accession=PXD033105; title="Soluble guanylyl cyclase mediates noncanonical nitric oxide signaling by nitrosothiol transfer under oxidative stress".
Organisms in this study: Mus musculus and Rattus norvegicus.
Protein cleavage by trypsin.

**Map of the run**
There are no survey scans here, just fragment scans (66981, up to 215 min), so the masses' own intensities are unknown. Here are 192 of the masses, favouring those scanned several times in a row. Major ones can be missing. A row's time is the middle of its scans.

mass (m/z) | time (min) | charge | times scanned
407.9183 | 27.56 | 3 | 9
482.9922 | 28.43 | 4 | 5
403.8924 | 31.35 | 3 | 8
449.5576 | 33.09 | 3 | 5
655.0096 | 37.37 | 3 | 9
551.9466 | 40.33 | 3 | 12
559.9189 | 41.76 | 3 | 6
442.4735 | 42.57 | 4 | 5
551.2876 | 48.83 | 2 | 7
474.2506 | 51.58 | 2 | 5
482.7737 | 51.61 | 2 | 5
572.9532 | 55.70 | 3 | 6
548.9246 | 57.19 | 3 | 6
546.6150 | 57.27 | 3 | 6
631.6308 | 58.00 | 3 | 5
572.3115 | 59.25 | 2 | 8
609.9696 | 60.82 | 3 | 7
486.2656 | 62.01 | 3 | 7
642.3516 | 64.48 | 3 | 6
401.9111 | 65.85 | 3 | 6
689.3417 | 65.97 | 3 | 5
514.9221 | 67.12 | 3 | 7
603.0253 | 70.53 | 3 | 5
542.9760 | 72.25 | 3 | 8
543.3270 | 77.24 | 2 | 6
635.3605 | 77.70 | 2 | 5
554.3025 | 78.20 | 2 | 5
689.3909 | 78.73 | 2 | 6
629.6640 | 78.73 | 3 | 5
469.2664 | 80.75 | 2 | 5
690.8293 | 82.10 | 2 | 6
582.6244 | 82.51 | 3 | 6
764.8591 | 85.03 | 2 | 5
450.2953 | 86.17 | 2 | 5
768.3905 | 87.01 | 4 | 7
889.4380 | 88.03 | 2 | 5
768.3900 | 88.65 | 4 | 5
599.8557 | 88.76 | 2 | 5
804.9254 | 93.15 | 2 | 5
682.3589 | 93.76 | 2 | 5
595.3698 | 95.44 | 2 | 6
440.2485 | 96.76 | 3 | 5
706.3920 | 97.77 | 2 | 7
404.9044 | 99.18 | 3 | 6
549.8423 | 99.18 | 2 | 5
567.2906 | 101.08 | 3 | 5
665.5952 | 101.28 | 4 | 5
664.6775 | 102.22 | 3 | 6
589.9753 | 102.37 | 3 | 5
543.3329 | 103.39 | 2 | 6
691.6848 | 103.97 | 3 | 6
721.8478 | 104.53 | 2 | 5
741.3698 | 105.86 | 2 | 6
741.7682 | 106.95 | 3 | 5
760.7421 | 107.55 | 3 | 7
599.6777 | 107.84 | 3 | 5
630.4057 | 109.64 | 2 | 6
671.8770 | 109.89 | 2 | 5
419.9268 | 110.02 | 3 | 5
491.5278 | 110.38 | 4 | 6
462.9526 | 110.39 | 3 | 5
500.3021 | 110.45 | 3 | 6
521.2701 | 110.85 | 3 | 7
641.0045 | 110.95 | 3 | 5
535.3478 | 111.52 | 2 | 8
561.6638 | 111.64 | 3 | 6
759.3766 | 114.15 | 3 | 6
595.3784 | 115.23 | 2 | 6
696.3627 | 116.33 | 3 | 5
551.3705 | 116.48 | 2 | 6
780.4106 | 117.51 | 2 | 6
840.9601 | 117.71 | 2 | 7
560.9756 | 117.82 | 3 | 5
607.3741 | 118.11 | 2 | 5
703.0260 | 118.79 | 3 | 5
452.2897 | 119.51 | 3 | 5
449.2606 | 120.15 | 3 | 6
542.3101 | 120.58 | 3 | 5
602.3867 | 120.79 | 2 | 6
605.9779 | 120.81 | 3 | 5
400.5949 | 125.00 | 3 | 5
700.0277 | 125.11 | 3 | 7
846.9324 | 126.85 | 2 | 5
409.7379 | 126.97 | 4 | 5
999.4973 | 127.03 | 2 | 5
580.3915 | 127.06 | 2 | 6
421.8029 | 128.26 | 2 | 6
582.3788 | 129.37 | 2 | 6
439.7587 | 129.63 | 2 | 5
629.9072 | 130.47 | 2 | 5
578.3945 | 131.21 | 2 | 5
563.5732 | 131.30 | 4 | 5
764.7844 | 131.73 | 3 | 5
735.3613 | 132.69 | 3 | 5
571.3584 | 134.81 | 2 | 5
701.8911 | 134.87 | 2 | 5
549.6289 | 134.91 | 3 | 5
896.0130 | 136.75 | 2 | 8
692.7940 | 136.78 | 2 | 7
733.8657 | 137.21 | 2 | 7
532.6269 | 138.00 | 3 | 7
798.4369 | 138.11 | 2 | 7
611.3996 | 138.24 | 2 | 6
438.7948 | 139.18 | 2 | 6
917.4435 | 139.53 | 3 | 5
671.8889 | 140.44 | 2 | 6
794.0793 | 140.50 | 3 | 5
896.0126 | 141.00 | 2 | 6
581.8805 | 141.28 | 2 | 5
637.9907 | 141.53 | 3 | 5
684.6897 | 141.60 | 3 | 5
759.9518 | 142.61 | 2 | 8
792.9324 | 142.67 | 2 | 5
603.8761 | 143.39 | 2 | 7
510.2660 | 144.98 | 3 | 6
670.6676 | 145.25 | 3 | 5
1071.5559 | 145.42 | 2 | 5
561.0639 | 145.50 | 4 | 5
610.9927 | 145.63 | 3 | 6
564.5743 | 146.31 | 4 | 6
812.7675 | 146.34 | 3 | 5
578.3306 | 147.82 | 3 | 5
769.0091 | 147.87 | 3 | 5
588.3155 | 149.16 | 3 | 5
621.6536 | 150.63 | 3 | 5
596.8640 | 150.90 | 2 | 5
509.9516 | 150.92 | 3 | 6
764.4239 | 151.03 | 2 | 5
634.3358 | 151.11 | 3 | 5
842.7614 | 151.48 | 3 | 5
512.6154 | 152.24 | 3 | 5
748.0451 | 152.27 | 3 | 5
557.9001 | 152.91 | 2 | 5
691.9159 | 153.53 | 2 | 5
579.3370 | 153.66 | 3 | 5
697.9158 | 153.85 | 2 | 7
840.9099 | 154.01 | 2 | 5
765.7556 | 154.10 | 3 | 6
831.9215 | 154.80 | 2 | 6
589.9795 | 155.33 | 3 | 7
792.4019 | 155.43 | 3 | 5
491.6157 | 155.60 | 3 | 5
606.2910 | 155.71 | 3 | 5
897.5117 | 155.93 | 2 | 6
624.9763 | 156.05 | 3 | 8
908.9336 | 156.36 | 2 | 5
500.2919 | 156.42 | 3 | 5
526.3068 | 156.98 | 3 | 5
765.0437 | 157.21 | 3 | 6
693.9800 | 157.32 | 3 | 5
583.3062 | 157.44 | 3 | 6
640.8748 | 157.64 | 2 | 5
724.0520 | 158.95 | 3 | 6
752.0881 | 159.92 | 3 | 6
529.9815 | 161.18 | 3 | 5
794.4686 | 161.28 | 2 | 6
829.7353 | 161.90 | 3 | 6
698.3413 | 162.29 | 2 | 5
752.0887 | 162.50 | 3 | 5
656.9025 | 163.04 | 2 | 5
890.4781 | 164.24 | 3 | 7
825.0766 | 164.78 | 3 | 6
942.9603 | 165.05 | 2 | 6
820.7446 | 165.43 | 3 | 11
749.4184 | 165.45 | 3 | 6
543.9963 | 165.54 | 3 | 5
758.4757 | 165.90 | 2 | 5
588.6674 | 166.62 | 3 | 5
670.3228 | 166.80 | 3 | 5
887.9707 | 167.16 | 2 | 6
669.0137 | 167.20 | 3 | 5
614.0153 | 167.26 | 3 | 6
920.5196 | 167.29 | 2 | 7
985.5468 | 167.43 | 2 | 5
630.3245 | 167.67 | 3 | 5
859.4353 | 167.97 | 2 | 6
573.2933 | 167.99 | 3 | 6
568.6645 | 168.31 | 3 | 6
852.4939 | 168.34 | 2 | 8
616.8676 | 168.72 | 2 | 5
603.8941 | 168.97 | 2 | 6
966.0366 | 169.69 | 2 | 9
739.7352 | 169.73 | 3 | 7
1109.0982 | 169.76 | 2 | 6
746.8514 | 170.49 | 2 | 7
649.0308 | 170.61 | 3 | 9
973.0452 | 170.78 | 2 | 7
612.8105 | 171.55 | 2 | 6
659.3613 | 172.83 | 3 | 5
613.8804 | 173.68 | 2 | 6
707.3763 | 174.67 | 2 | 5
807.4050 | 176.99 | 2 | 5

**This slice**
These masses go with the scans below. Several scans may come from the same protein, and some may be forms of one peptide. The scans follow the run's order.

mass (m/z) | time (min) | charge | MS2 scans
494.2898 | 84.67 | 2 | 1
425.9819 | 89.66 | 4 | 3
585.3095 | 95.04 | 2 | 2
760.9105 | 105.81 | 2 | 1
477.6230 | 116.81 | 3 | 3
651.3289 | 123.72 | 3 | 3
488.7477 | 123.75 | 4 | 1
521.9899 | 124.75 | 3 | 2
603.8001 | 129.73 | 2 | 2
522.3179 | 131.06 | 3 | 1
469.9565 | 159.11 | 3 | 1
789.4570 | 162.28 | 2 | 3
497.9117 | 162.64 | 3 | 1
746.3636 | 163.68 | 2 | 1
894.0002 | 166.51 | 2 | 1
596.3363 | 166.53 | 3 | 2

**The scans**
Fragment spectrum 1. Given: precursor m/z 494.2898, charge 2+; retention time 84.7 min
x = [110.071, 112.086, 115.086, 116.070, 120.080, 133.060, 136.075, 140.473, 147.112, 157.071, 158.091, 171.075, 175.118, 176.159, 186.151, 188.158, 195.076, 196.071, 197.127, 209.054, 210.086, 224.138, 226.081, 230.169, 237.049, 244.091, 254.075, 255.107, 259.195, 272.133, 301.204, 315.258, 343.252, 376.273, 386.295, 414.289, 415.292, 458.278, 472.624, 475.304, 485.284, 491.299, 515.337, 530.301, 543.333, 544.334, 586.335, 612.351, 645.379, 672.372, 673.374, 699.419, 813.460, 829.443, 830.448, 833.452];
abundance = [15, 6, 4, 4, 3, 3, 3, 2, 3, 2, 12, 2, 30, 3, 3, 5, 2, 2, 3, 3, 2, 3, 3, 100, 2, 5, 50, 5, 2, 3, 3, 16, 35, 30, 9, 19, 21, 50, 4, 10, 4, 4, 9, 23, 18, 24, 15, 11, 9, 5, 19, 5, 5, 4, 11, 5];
Identified fragments:
  175.118 y1 +R
  530.301 y5
  343.252 b1 +[+229.1629]-L
  458.278 b2 +D
  586.335 b4 +GA
  699.419 b5 +L
  813.460 b6 +N
  158.091 y1-17
  272.133 y2-17
  315.258 a1
  485.284 parent-18^2
  244.091 DGA internal
  112.086 Imm-R-17
  230.169 whole tag
Putative peptide: [+229.1629]-LDGALNR (30%); [+229.1629]-LDGAINR (30%); other (40%)
Protein: Phosphorylase b kinase regulatory subunit alpha, skeletal muscle isoform (Phka1, Q64649, Rattus norvegicus) (or a close relative), if the peptide is right

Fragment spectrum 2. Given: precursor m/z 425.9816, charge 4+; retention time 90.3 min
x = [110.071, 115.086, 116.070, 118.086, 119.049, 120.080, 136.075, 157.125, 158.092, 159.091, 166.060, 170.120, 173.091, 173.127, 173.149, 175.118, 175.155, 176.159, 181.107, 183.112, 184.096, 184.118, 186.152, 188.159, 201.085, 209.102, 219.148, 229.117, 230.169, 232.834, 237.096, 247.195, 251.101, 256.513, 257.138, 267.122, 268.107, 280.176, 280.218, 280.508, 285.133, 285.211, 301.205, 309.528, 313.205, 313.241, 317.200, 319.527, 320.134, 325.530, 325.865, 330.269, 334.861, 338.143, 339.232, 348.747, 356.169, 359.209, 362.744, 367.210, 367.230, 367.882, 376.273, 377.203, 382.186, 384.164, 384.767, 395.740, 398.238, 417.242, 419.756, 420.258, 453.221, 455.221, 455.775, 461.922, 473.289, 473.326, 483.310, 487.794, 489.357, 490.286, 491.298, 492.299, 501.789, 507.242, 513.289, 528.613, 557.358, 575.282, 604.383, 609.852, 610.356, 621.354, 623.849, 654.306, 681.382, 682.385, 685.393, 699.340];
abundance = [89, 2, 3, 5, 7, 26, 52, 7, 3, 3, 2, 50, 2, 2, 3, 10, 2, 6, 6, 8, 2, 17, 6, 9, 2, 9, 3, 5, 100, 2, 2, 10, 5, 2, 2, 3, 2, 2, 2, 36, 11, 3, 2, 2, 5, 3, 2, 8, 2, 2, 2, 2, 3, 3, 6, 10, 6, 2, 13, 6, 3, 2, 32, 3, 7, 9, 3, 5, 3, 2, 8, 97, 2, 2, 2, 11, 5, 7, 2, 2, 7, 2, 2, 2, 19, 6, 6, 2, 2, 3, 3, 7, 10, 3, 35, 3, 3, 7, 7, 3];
Identified fragments:
  118.086 y1 +V
  455.221 y4 +HAE
  699.340 y6 +PF
  367.230 b1 +[+229.1629]-H
  184.118 b1^2
  362.744 b2^2 +K[+229.1629]
  420.258 b3^2 +D
  280.508 b3^3
  501.789 b4^2 +Y
  334.861 b4^3
  367.210 b5^3 +P
  623.849 b6^2 +F
  461.922 b7^3 +H
  528.613 b9^3 +AE
  229.117 y2-18
  339.232 a1
  173.091 AE-28 internal
  181.107 HA-28 internal
  201.085 AE internal
  209.102 HA internal
  257.138 FH-28 internal
  285.133 FH internal
  320.134 HAE-18 internal
  338.143 HAE internal
  356.169 FHA internal
  382.186 PFH internal
  453.221 PFHA internal
  473.289 K[+229.1629]D internal
  110.071 Imm-H
  120.080 Imm-F
  136.075 Imm-Y
  230.169 whole tag
Putative peptide: [+229.1629]-HK[+229.1629]DYPFHAEV (95%)
Protein: Aldo-keto reductase family 1 member B1 (Akr1b1, P07943, Rattus norvegicus)

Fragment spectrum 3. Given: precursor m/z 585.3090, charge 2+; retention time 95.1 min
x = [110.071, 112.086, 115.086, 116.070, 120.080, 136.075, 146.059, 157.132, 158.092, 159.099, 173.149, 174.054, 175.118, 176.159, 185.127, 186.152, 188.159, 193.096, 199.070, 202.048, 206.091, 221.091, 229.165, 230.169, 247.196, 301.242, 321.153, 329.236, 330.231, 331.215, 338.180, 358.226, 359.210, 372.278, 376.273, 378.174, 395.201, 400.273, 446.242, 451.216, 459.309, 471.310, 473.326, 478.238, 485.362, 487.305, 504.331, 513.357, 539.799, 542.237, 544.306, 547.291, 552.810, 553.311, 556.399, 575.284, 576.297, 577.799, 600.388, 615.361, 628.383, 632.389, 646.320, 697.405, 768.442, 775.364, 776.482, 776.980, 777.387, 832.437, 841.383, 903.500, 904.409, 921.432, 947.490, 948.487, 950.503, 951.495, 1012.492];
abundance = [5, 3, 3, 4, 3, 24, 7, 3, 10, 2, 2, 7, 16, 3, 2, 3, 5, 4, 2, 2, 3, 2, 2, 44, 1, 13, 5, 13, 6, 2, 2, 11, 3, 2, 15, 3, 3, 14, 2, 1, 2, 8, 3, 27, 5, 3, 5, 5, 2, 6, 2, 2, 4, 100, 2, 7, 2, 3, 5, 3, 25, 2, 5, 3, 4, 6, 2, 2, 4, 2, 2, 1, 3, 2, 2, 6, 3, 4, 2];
Identified fragments:
  175.118 y1 +R
  338.180 y2 +Y
  395.201 y3 +G
  542.237 y4 +M[+15.9949]
  841.383 y7 +AID
  329.236 b1 +[+229.1629]-V
  400.273 b2 +A
  513.357 b3 +I
  628.383 b4 +D
  832.437 b6 +M[+15.9949]G
  158.092 y1-17
  321.153 y2-17
  378.174 y3-17
  478.238 y4-64
  777.387 y7-64
  768.442 b6-64
  301.242 a1
  372.278 a2
  485.362 a3
  600.388 a4
  553.311 parent-64^2
  112.086 Imm-R-17
  136.075 Imm-Y
  230.169 whole tag
Putative peptide: [+229.1629]-VAIDM[+15.9949]GYR (99%)
Protein: Aldo-keto reductase family 1 member B1 (Akr1b1, P07943, Rattus norvegicus)

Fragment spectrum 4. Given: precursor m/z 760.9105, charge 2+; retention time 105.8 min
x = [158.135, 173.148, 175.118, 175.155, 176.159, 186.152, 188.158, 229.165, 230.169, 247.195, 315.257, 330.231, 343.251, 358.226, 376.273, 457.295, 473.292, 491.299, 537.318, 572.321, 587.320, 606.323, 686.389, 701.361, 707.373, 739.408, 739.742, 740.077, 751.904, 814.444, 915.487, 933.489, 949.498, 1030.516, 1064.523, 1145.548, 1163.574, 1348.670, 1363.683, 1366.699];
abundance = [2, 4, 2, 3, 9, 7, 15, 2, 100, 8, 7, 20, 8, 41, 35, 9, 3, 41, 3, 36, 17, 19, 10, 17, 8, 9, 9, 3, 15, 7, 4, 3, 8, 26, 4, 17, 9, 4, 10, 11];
Identified fragments:
  376.273 y1 +K[+229.1629]
  491.299 y2 +D
  949.498 y6
  1064.523 y7 +D
  457.295 b2 +[+229.1629]-NL
  572.321 b3 +D
  701.361 b4 +E
  1030.516 b7 +ETV
  1145.548 b8 +D
  473.292 y2-18
  751.904 parent-18^2
  230.169 whole tag
Putative peptide: [+229.1629]-NLDEETVDK[+229.1629] (95%)
Protein: Sulfotransferase (Sult1c2al1, A0ABK0LTE8, Rattus norvegicus)

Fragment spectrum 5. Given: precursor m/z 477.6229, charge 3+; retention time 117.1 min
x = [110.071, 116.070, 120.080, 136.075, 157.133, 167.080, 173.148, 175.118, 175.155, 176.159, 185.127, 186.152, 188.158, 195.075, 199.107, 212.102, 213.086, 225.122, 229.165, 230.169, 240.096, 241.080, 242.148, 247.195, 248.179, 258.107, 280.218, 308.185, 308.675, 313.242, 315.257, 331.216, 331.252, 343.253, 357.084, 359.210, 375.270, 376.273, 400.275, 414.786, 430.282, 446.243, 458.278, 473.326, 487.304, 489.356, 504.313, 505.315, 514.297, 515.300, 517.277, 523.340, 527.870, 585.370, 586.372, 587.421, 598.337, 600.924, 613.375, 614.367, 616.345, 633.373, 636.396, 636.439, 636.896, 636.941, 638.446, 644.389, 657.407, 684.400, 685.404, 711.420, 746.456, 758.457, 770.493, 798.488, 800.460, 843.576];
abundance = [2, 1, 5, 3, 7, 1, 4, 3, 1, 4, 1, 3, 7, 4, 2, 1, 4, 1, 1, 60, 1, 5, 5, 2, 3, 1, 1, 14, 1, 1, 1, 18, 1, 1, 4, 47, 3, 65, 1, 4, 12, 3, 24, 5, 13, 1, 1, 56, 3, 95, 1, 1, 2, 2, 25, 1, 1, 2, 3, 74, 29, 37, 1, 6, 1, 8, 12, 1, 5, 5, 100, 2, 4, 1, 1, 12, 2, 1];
Identified fragments:
  376.273 y1 +K[+229.1629]
  505.315 y2 +E
  633.373 y3 +Q
  746.456 y4 +L
  359.210 b1 +[+229.1629]-E
  458.278 b2 +V
  515.300 b3 +G
  614.367 b4 +V
  685.404 b5 +A
  798.488 b6 +L
  487.304 y2-18
  616.345 y3-17
  308.185 y3-18^2
  308.675 y3-17^2
  800.460 y5-17
  331.216 a1
  430.282 a2
  586.372 a4
  657.407 a5
  770.493 a6
  157.133 AL-28 internal
  185.127 AL internal
  240.096 QE-18 internal
  242.148 LQ internal
  258.107 QE internal
  230.169 whole tag
Putative peptide: [+229.1629]-EVGVALQEK[+229.1629] (99%)
Protein: Aldo-keto reductase family 1 member B1 (Akr1b1, P07943, Rattus norvegicus)

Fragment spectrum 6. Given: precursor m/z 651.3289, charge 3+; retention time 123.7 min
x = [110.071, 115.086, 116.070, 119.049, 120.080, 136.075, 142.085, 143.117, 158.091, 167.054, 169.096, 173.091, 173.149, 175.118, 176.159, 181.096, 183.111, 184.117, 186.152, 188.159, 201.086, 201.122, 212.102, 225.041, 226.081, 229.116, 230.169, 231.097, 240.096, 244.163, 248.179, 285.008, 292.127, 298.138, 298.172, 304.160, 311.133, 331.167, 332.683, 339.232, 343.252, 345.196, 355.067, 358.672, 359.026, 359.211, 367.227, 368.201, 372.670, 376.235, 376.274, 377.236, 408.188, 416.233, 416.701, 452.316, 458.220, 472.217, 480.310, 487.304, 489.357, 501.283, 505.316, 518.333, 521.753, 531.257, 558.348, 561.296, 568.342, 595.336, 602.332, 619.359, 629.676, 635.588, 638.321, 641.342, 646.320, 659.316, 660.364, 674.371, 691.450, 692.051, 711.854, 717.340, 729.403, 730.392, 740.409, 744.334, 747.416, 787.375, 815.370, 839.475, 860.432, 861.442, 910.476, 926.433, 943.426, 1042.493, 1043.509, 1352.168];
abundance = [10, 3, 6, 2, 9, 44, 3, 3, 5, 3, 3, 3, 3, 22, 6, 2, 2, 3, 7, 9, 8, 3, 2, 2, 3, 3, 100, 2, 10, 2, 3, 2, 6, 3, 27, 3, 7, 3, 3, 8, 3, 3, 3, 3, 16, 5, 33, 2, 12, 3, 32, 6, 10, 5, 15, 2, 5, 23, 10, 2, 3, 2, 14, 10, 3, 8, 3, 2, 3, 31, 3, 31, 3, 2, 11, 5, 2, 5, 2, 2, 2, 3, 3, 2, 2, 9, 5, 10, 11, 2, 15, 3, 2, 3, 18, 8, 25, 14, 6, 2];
Identified fragments:
  376.274 y1 +K[+229.1629]
  505.316 y2 +E
  619.359 y3 +N
  747.416 y4 +Q
  910.476 y5 +Y
  367.227 b1 +[+229.1629]-H
  184.117 b1^2
  480.310 b2 +I
  595.336 b3 +D
  298.172 b3^2
  744.334 b4 +C[+45.9877]
  372.670 b4^2
  815.370 b5 +A
  408.188 b5^2
  943.426 b6 +Q
  472.217 b6^2
  1042.493 b7 +V
  521.753 b7^2
  487.304 y2-18
  602.332 y3-17
  729.403 y4-18
  730.392 y4-17
  339.232 a1
  452.316 a2
  787.375 a5
  201.122 ID-28 internal
  229.116 ID internal
  292.127 YQ internal
  110.071 Imm-H
  136.075 Imm-Y
  230.169 whole tag
Putative peptide: [+229.1629]-HIDC[+45.9877]AQVYQNEK[+229.1629] (99%)
Protein: Aldo-keto reductase family 1 member B1 (Akr1b1, P07943, Rattus norvegicus)

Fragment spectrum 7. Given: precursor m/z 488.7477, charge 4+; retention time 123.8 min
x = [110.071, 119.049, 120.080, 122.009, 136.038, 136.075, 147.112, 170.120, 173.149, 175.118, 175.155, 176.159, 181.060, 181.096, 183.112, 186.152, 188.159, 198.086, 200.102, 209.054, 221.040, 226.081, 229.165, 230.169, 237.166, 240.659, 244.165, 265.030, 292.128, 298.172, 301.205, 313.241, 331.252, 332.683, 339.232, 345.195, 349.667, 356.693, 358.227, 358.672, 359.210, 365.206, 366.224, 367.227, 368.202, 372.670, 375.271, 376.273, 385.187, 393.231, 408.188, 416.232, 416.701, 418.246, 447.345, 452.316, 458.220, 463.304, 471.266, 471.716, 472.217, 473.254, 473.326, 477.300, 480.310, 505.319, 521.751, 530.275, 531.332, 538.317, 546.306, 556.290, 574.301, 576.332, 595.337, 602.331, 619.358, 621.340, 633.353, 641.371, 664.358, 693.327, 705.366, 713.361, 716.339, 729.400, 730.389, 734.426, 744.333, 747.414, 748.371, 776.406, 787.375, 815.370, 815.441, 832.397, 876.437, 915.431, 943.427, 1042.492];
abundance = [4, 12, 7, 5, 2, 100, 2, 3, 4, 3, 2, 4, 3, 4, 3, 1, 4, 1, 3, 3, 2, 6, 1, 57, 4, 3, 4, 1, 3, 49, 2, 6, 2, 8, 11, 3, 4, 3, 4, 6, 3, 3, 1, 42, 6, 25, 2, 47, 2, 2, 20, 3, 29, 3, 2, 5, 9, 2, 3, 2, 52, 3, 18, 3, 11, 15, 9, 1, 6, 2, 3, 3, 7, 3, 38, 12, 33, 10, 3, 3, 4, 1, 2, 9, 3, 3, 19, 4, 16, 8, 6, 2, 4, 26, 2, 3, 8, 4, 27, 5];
The same neutral mass as scan 6, in a different charge state and at about the same time. The peaks in common include scan 6's b6, b6^2, b7, b7^2, y1, y2, y3 and y4.
Identified fragments:
  376.273 y1 +K[+229.1629]
  505.319 y2 +E
  619.358 y3 +N
  747.414 y4 +Q
  367.227 b1 +[+229.1629]-H
  480.310 b2 +I
  240.659 b2^2
  595.337 b3 +D
  298.172 b3^2
  744.333 b4 +C[+45.9877]
  372.670 b4^2
  815.370 b5 +A
  408.188 b5^2
  943.427 b6 +Q
  472.217 b6^2
  1042.492 b7 +V
  521.751 b7^2
  602.331 y3-17
  729.400 y4-18
  730.389 y4-17
  365.206 y4-18^2
  339.232 a1
  452.316 a2
  716.339 a4
  787.375 a5
  915.431 a6
  200.102 AQ internal
  221.040 C[+45.9877]A internal
  265.030 DC[+45.9877] internal
  292.128 YQ internal
  110.071 Imm-H
  136.075 Imm-Y
  230.169 whole tag
Putative peptide: [+229.1629]-HIDC[+45.9877]AQVYQNEK[+229.1629] (99%)
Protein: Aldo-keto reductase family 1 member B1 (Akr1b1, P07943, Rattus norvegicus)

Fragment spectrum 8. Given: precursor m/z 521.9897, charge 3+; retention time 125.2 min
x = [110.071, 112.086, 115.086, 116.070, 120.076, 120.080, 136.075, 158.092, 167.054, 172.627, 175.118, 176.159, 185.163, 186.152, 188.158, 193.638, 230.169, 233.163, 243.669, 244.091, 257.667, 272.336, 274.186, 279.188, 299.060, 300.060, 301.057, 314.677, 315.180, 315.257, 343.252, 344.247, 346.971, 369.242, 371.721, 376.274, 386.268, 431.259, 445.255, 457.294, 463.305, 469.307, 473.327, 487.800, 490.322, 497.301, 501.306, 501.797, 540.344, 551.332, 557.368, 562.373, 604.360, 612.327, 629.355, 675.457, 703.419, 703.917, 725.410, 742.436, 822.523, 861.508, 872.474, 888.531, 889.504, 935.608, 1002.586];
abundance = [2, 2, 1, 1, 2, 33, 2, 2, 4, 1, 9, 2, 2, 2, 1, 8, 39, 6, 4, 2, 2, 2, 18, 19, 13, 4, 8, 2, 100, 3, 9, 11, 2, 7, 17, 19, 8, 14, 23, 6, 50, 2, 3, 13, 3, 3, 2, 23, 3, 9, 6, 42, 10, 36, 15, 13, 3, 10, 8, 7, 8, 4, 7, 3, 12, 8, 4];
Identified fragments:
  376.274 y1 +K[+229.1629]
  463.305 y2 +S
  562.373 y3 +V
  675.457 y4 +I
  822.523 y5 +F
  935.608 y6 +L
  386.268 b1 +[+229.1629]-R
  193.638 b1^2
  257.667 b2^2 +Q
  629.355 b3 +D
  315.180 b3^2
  742.436 b4 +L
  371.721 b4^2
  889.504 b5 +F
  445.255 b5^2
  1002.586 b6 +I
  501.797 b6^2
  551.332 b7^2 +V
  497.301 b2-17
  612.327 b3-17
  725.410 b4-17
  872.474 b5-17
  861.508 a5
  244.091 QD internal
  112.086 Imm-R-17
  120.080 Imm-F
  230.169 whole tag
Putative peptide: [+229.1629]-RQDLFIVSK[+229.1629] (99%)
Protein: Aldo-keto reductase family 1 member B1 (Akr1b1, P07943, Rattus norvegicus)

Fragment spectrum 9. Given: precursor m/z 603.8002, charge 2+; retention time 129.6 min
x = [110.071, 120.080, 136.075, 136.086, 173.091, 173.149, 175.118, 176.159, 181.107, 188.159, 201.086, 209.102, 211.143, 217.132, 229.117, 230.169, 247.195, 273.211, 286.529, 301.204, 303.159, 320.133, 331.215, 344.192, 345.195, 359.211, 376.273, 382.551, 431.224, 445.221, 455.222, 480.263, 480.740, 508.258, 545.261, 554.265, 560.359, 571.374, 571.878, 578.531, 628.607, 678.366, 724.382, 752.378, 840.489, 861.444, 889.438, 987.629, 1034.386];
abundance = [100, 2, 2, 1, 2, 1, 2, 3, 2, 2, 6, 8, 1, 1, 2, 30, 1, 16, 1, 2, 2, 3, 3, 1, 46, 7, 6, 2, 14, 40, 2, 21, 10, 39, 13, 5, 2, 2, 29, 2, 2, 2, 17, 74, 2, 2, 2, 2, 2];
Identified fragments:
  455.222 y4
  345.195 b1 +[+229.1629]-D
  508.258 b2 +Y
  752.378 b4 +PF
  889.438 b5 +H
  445.221 b5^2
  480.740 b6^2 +A
  545.261 b7^2 +E
  229.117 y2-18
  480.263 a2
  724.382 a4
  861.444 a5
  173.091 AE-28 internal
  181.107 HA-28 internal
  201.086 AE internal
  209.102 HA internal
  110.071 Imm-H
  120.080 Imm-F
  136.075 Imm-Y
  230.169 whole tag
Putative peptide: [+229.1629]-DYPFHAEV (95%)
Protein: Aldo-keto reductase family 1 member B1 (Akr1b1, P07943, Rattus norvegicus)

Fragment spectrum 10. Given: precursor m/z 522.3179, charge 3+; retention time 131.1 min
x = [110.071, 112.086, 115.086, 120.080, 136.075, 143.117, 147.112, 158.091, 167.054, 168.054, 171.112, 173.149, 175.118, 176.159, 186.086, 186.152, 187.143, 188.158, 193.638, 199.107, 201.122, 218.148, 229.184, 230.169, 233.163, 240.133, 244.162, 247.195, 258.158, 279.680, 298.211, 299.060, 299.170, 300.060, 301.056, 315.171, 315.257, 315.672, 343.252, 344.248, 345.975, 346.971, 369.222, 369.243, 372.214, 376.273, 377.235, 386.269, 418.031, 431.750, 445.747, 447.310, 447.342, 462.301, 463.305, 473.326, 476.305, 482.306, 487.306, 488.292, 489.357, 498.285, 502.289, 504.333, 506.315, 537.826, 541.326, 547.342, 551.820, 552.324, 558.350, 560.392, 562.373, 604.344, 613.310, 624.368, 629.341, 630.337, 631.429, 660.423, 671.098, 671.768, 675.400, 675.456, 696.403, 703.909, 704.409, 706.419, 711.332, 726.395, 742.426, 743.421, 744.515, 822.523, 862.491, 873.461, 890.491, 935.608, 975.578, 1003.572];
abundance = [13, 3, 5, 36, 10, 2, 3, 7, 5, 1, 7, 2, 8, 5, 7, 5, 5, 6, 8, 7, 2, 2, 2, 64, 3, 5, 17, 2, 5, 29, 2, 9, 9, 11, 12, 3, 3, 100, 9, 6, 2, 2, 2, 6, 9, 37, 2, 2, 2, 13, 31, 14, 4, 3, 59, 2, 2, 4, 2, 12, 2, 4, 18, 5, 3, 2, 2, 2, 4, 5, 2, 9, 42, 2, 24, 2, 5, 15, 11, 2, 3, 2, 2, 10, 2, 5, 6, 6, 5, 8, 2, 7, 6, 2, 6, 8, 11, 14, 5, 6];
Identified fragments:
  376.273 y1 +K[+229.1629]
  463.305 y2 +S
  562.373 y3 +V
  675.456 y4 +I
  822.523 y5 +F
  935.608 y6 +L
  386.269 b1 +[+229.1629]-R
  193.638 b1^2
  258.158 b2^2 +E
  630.337 b3 +D
  315.672 b3^2
  743.421 b4 +L
  372.214 b4^2
  890.491 b5 +F
  445.747 b5^2
  1003.572 b6 +I
  502.289 b6^2
  551.820 b7^2 +V
  498.285 b2-17
  613.310 b3-17
  726.395 b4-17
  873.461 b5-17
  862.491 a5
  975.578 a6
  112.086 Imm-R-17
  120.080 Imm-F
  230.169 whole tag
  552.324 b7^2 13C
Putative peptide: [+229.1629]-REDLFIVSK[+229.1629] (85%); other (15%)
Protein: Aldo-keto reductase family 1 member B7 (Akr1b7, Q5RJP0, Rattus norvegicus) (or a close relative)

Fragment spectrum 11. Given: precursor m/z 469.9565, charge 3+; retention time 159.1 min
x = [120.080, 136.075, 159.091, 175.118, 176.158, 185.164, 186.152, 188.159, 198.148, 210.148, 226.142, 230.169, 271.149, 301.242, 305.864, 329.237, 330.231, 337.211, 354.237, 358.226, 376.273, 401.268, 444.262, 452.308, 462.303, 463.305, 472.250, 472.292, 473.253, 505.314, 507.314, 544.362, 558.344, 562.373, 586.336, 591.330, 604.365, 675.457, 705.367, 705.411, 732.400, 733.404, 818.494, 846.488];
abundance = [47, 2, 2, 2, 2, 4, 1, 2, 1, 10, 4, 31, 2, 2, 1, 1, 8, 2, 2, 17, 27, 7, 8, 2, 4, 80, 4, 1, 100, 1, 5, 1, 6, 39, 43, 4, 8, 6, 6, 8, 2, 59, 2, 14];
Against scan 8, this peptide measures about 156.10 Da lighter. Recurring here: scan 8's y1, y2, y3 and y4. Shifted by that mass: scan 8's b3 to 473.253 (b2 here), b4 to 586.336 (b3 here), b5 to 733.404 (b4 here), b6 to 846.488 (b5 here).
Identified fragments:
  376.273 y1 +K[+229.1629]
  463.305 y2 +S
  562.373 y3 +V
  675.457 y4 +I
  358.226 b1 +[+229.1629]-Q
  473.253 b2 +D
  586.336 b3 +L
  733.404 b4 +F
  846.488 b5 +I
  544.362 y3-18
  330.231 a1
  558.344 a3
  705.411 a4
  818.494 a5
  120.080 Imm-F
  230.169 whole tag
Putative peptide: [+229.1629]-QDLFIVSK[+229.1629] (99%)
Protein: Aldo-keto reductase family 1 member B1 (Akr1b1, P07943, Rattus norvegicus)

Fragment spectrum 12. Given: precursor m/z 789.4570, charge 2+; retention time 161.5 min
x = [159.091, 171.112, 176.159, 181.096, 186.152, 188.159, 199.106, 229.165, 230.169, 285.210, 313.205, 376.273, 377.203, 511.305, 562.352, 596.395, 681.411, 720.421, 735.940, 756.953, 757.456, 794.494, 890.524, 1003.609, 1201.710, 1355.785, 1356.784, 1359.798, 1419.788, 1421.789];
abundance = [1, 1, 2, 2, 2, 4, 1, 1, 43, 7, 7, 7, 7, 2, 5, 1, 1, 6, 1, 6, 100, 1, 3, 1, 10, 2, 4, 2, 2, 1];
Identified fragments:
  376.273 y1 +K[+229.1629]
  562.352 y2 +W
  720.421 y4 +GT
  890.524 y6 +GL
  1003.609 y7 +L
  1201.710 y9 +PT
  377.203 b1 +[+229.1629]-M[+15.9949]
  511.305 b3-64
  681.411 b5-64
  794.494 b6-64
  757.456 parent-64^2
  159.091 Imm-W
  230.169 whole tag
Putative peptide: [+229.1629]-M[+15.9949]PTLGLGTWK[+229.1629] (99%)
Protein: Aldo-keto reductase family 1 member B1 (Akr1b1, P07943, Rattus norvegicus)

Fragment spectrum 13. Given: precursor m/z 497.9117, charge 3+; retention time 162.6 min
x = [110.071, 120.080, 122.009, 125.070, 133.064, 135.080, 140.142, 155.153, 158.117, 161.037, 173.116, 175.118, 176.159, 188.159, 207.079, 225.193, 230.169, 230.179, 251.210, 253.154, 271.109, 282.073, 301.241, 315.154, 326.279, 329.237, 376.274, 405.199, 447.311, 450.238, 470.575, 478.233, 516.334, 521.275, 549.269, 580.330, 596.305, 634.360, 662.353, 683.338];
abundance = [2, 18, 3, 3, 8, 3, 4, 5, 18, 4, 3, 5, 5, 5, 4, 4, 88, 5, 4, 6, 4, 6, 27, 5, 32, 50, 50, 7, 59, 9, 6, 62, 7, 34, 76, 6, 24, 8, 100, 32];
Identified fragments:
  376.274 y1 +K[+229.1629]
  447.311 y2 +A
  596.305 y3 +C[+45.9877]
  683.338 y4 +S
  329.237 b1 +[+229.1629]-V
  478.233 b2 +C[+45.9877]
  549.269 b3 +A
  662.353 b4 +L
  301.241 a1
  450.238 a2
  521.275 a3
  634.360 a4
  230.169 whole tag
Putative peptide: [+229.1629]-VC[+45.9877]ALM[+15.9949]SC[+45.9877]AK[+229.1629] (99%)
Protein: Aldo-keto reductase family 1 member B1 (Akr1b1, P07943, Rattus norvegicus)

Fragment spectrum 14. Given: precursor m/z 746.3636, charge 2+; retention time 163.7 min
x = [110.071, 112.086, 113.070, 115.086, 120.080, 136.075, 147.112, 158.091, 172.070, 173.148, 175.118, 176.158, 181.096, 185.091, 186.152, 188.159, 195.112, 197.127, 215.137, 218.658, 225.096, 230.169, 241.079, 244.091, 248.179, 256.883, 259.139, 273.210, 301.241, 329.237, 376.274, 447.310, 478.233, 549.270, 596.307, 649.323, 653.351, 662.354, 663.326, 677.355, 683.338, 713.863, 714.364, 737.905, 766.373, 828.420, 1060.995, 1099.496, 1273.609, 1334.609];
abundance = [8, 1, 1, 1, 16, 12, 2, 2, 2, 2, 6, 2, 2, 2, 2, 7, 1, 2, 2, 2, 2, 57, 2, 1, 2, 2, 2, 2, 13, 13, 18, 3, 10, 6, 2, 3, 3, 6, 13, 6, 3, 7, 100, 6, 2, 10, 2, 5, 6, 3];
Same neutral mass as scan 13, at another charge. Shared peaks include that scan's b1, b2, b3, b4, y1, y2, y3 and y4.
Identified fragments:
  376.274 y1 +K[+229.1629]
  447.310 y2 +A
  596.307 y3 +C[+45.9877]
  683.338 y4 +S
  329.237 b1 +[+229.1629]-V
  478.233 b2 +C[+45.9877]
  549.270 b3 +A
  662.354 b4 +L
  766.373 y5-64
  1099.496 y8-64
  301.241 a1
  714.364 parent-64^2
  230.169 whole tag
Putative peptide: [+229.1629]-VC[+45.9877]ALM[+15.9949]SC[+45.9877]AK[+229.1629] (99%)
Protein: Aldo-keto reductase family 1 member B1 (Akr1b1, P07943, Rattus norvegicus)

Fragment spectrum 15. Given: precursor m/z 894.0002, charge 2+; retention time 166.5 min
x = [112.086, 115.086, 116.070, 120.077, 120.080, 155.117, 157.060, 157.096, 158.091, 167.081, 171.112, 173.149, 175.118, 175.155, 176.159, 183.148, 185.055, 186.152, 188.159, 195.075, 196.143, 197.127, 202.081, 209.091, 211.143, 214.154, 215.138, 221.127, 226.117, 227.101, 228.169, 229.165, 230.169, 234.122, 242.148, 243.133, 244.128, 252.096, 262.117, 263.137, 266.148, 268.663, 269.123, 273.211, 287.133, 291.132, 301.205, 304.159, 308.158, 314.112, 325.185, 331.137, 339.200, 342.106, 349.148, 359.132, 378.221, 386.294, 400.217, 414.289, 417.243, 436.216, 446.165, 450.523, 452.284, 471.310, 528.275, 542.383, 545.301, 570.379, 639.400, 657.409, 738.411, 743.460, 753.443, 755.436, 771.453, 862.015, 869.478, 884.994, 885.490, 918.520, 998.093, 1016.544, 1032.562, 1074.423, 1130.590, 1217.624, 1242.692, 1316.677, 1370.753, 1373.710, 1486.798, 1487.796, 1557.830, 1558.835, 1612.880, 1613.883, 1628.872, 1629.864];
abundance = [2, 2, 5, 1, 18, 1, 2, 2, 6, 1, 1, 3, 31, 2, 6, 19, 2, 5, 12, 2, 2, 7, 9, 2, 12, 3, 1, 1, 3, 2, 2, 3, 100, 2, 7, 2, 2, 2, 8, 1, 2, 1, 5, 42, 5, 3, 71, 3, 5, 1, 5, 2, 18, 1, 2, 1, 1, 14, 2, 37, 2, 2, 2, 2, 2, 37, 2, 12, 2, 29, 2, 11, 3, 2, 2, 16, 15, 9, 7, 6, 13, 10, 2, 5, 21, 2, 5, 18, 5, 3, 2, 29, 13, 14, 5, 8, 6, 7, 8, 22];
Identified fragments:
  175.118 y1 +R
  304.159 y2 +E
  417.243 y3 +I
  545.301 y4 +Q
  755.436 y6 +PL
  869.478 y7 +N
  1016.544 y8 +F
  1130.590 y9 +N
  1217.624 y10 +S
  1316.677 y11 +V
  1373.710 y12 +G
  1486.798 y13 +I
  301.205 b1 +[+229.1629]-A
  414.289 b2 +I
  471.310 b3 +G
  570.379 b4 +V
  657.409 b5 +S
  771.453 b6 +N
  918.520 b7 +F
  1032.562 b8 +N
  1242.692 b10 +PL
  1370.753 b11 +Q
  1612.880 b13 +IE
  158.091 y1-17
  287.133 y2-17
  400.217 y3-17
  528.275 y4-17
  738.411 y6-17
  639.400 b5-18
  753.443 b6-18
  273.211 a1
  386.294 a2
  542.383 a4
  743.460 a6
  884.994 parent-18^2
  885.490 parent-17^2
  157.096 GV internal
  171.112 IG internal
  183.148 PL-28 internal
  202.081 SN internal
  211.143 PL internal
  214.154 LQ-28 internal
  215.138 IE-28 internal
  226.117 GVS-18 internal
  234.122 NF-28 internal
  242.148 LQ internal
  243.133 IE internal
  244.128 GVS internal
  262.117 NF internal
  325.185 NPL internal
  331.137 SNF-18 internal
  339.200 PLQ internal
  349.148 SNF internal
  452.284 PLQI internal
  112.086 Imm-R-17
  120.080 Imm-F
  230.169 whole tag
  1487.796 y13 13C
  1613.883 b13 13C
Putative peptide: [+229.1629]-AIGVSNFNPLQIER (99%)
Protein: Aldo-keto reductase family 1 member B1 (Akr1b1, P07943, Rattus norvegicus)

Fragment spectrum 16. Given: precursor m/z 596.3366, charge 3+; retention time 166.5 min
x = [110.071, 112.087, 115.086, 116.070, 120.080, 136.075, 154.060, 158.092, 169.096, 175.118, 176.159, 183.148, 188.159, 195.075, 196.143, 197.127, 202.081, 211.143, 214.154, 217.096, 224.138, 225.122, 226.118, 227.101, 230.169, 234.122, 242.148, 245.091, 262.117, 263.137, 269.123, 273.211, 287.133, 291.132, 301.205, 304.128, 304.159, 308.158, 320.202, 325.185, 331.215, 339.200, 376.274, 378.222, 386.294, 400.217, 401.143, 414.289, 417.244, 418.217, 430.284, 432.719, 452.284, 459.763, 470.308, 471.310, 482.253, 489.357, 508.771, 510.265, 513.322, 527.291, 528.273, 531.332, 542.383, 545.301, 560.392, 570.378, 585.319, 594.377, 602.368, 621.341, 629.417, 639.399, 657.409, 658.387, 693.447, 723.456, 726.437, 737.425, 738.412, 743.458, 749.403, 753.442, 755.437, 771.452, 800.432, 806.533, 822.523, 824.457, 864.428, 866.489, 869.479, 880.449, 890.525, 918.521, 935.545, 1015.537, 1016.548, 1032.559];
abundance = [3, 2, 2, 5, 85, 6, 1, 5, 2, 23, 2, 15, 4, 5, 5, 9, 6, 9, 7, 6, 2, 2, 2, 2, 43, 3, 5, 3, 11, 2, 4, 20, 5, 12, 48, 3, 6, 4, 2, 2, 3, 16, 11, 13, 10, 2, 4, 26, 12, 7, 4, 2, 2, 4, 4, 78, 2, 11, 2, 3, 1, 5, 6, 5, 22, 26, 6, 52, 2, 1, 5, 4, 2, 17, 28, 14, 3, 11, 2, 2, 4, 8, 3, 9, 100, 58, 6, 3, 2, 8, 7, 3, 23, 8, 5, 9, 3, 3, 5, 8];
The same neutral mass as scan 15, in a different charge state and at about the same time. The peaks in common include that scan's b8, y1, y2, y3, y4, y6, y7 and y8.
Identified fragments:
  175.118 y1 +R
  304.159 y2 +E
  417.244 y3 +I
  545.301 y4 +Q
  658.387 y5 +L
  755.437 y6 +P
  378.222 y6^2
  869.479 y7 +N
  1016.548 y8 +F
  301.205 b1 +[+229.1629]-A
  414.289 b2 +I
  471.310 b3 +G
  570.378 b4 +V
  657.409 b5 +S
  771.452 b6 +N
  918.521 b7 +F
  1032.559 b8 +N
  158.092 y1-17
  287.133 y2-17
  400.217 y3-17
  527.291 y4-18
  528.273 y4-17
  737.425 y6-18
  738.412 y6-17
  639.399 b5-18
  753.442 b6-18
  1015.537 b8-17
  273.211 a1
  386.294 a2
  542.383 a4
  629.417 a5
  743.458 a6
  890.525 a7
  183.148 PL-28 internal
  202.081 SN internal
  211.143 PL internal
  214.154 LQ-28 internal
  234.122 NF-28 internal
  242.148 LQ internal
  262.117 NF internal
  325.185 NPL internal
  339.200 PLQ internal
  452.284 PLQI internal
  112.087 Imm-R-17
  120.080 Imm-F
  230.169 whole tag
Putative peptide: [+229.1629]-AIGVSNFNPLQIER (99%)
Protein: Aldo-keto reductase family 1 member B1 (Akr1b1, P07943, Rattus norvegicus)
Probably co-isolated: [+229.1629]-TVTAM[+15.9949]DVVYALK[+229.1629] (3+, m/z 595.68): y1 376.274, b2 430.284, y2 489.357, b3 531.332, y3 560.392, b4 602.368, y4 723.456, b5 749.403, y5 822.523, b6 864.428

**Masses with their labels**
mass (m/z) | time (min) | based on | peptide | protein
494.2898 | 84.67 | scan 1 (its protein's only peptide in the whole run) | [+229.1629]-LDGALNR (only a guess) | Phka1 (or a close relative), if the peptide is right (rests on one peptide)
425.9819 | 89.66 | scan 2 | [+229.1629]-HK[+229.1629]DYPFHAEV | Akr1b1
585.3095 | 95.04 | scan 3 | [+229.1629]-VAIDM[+15.9949]GYR | Akr1b1
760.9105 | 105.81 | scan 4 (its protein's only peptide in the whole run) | [+229.1629]-NLDEETVDK[+229.1629] | Sult1c2al1 (rests on one peptide)
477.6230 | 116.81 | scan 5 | [+229.1629]-EVGVALQEK[+229.1629] | Akr1b1
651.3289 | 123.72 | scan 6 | [+229.1629]-HIDC[+45.9877]AQVYQNEK[+229.1629] | Akr1b1
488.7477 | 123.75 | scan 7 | [+229.1629]-HIDC[+45.9877]AQVYQNEK[+229.1629] | Akr1b1
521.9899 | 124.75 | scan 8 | [+229.1629]-RQDLFIVSK[+229.1629] | Akr1b1
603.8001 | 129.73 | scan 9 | [+229.1629]-DYPFHAEV | Akr1b1
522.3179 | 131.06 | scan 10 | [+229.1629]-REDLFIVSK[+229.1629] | Akr1b7 (or a close relative)
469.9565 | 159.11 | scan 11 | [+229.1629]-QDLFIVSK[+229.1629] | Akr1b1
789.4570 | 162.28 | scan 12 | [+229.1629]-M[+15.9949]PTLGLGTWK[+229.1629] | Akr1b1
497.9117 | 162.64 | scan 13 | [+229.1629]-VC[+45.9877]ALM[+15.9949]SC[+45.9877]AK[+229.1629] | Akr1b1
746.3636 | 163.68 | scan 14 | [+229.1629]-VC[+45.9877]ALM[+15.9949]SC[+45.9877]AK[+229.1629] | Akr1b1
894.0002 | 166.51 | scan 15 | [+229.1629]-AIGVSNFNPLQIER | Akr1b1
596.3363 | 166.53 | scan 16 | [+229.1629]-AIGVSNFNPLQIER | Akr1b1

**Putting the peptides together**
- Scans 2, 3, 5, 6, 7, 8, 9, 11, 12, 13, 14, 15 and 16: 10 peptides of Aldo-keto reductase family 1 member B1 (Akr1b1, P07943, Rattus norvegicus). These scans cover residues 13-22, 34-62, 70-78, 156-169 and 298-316 of its 316 residues.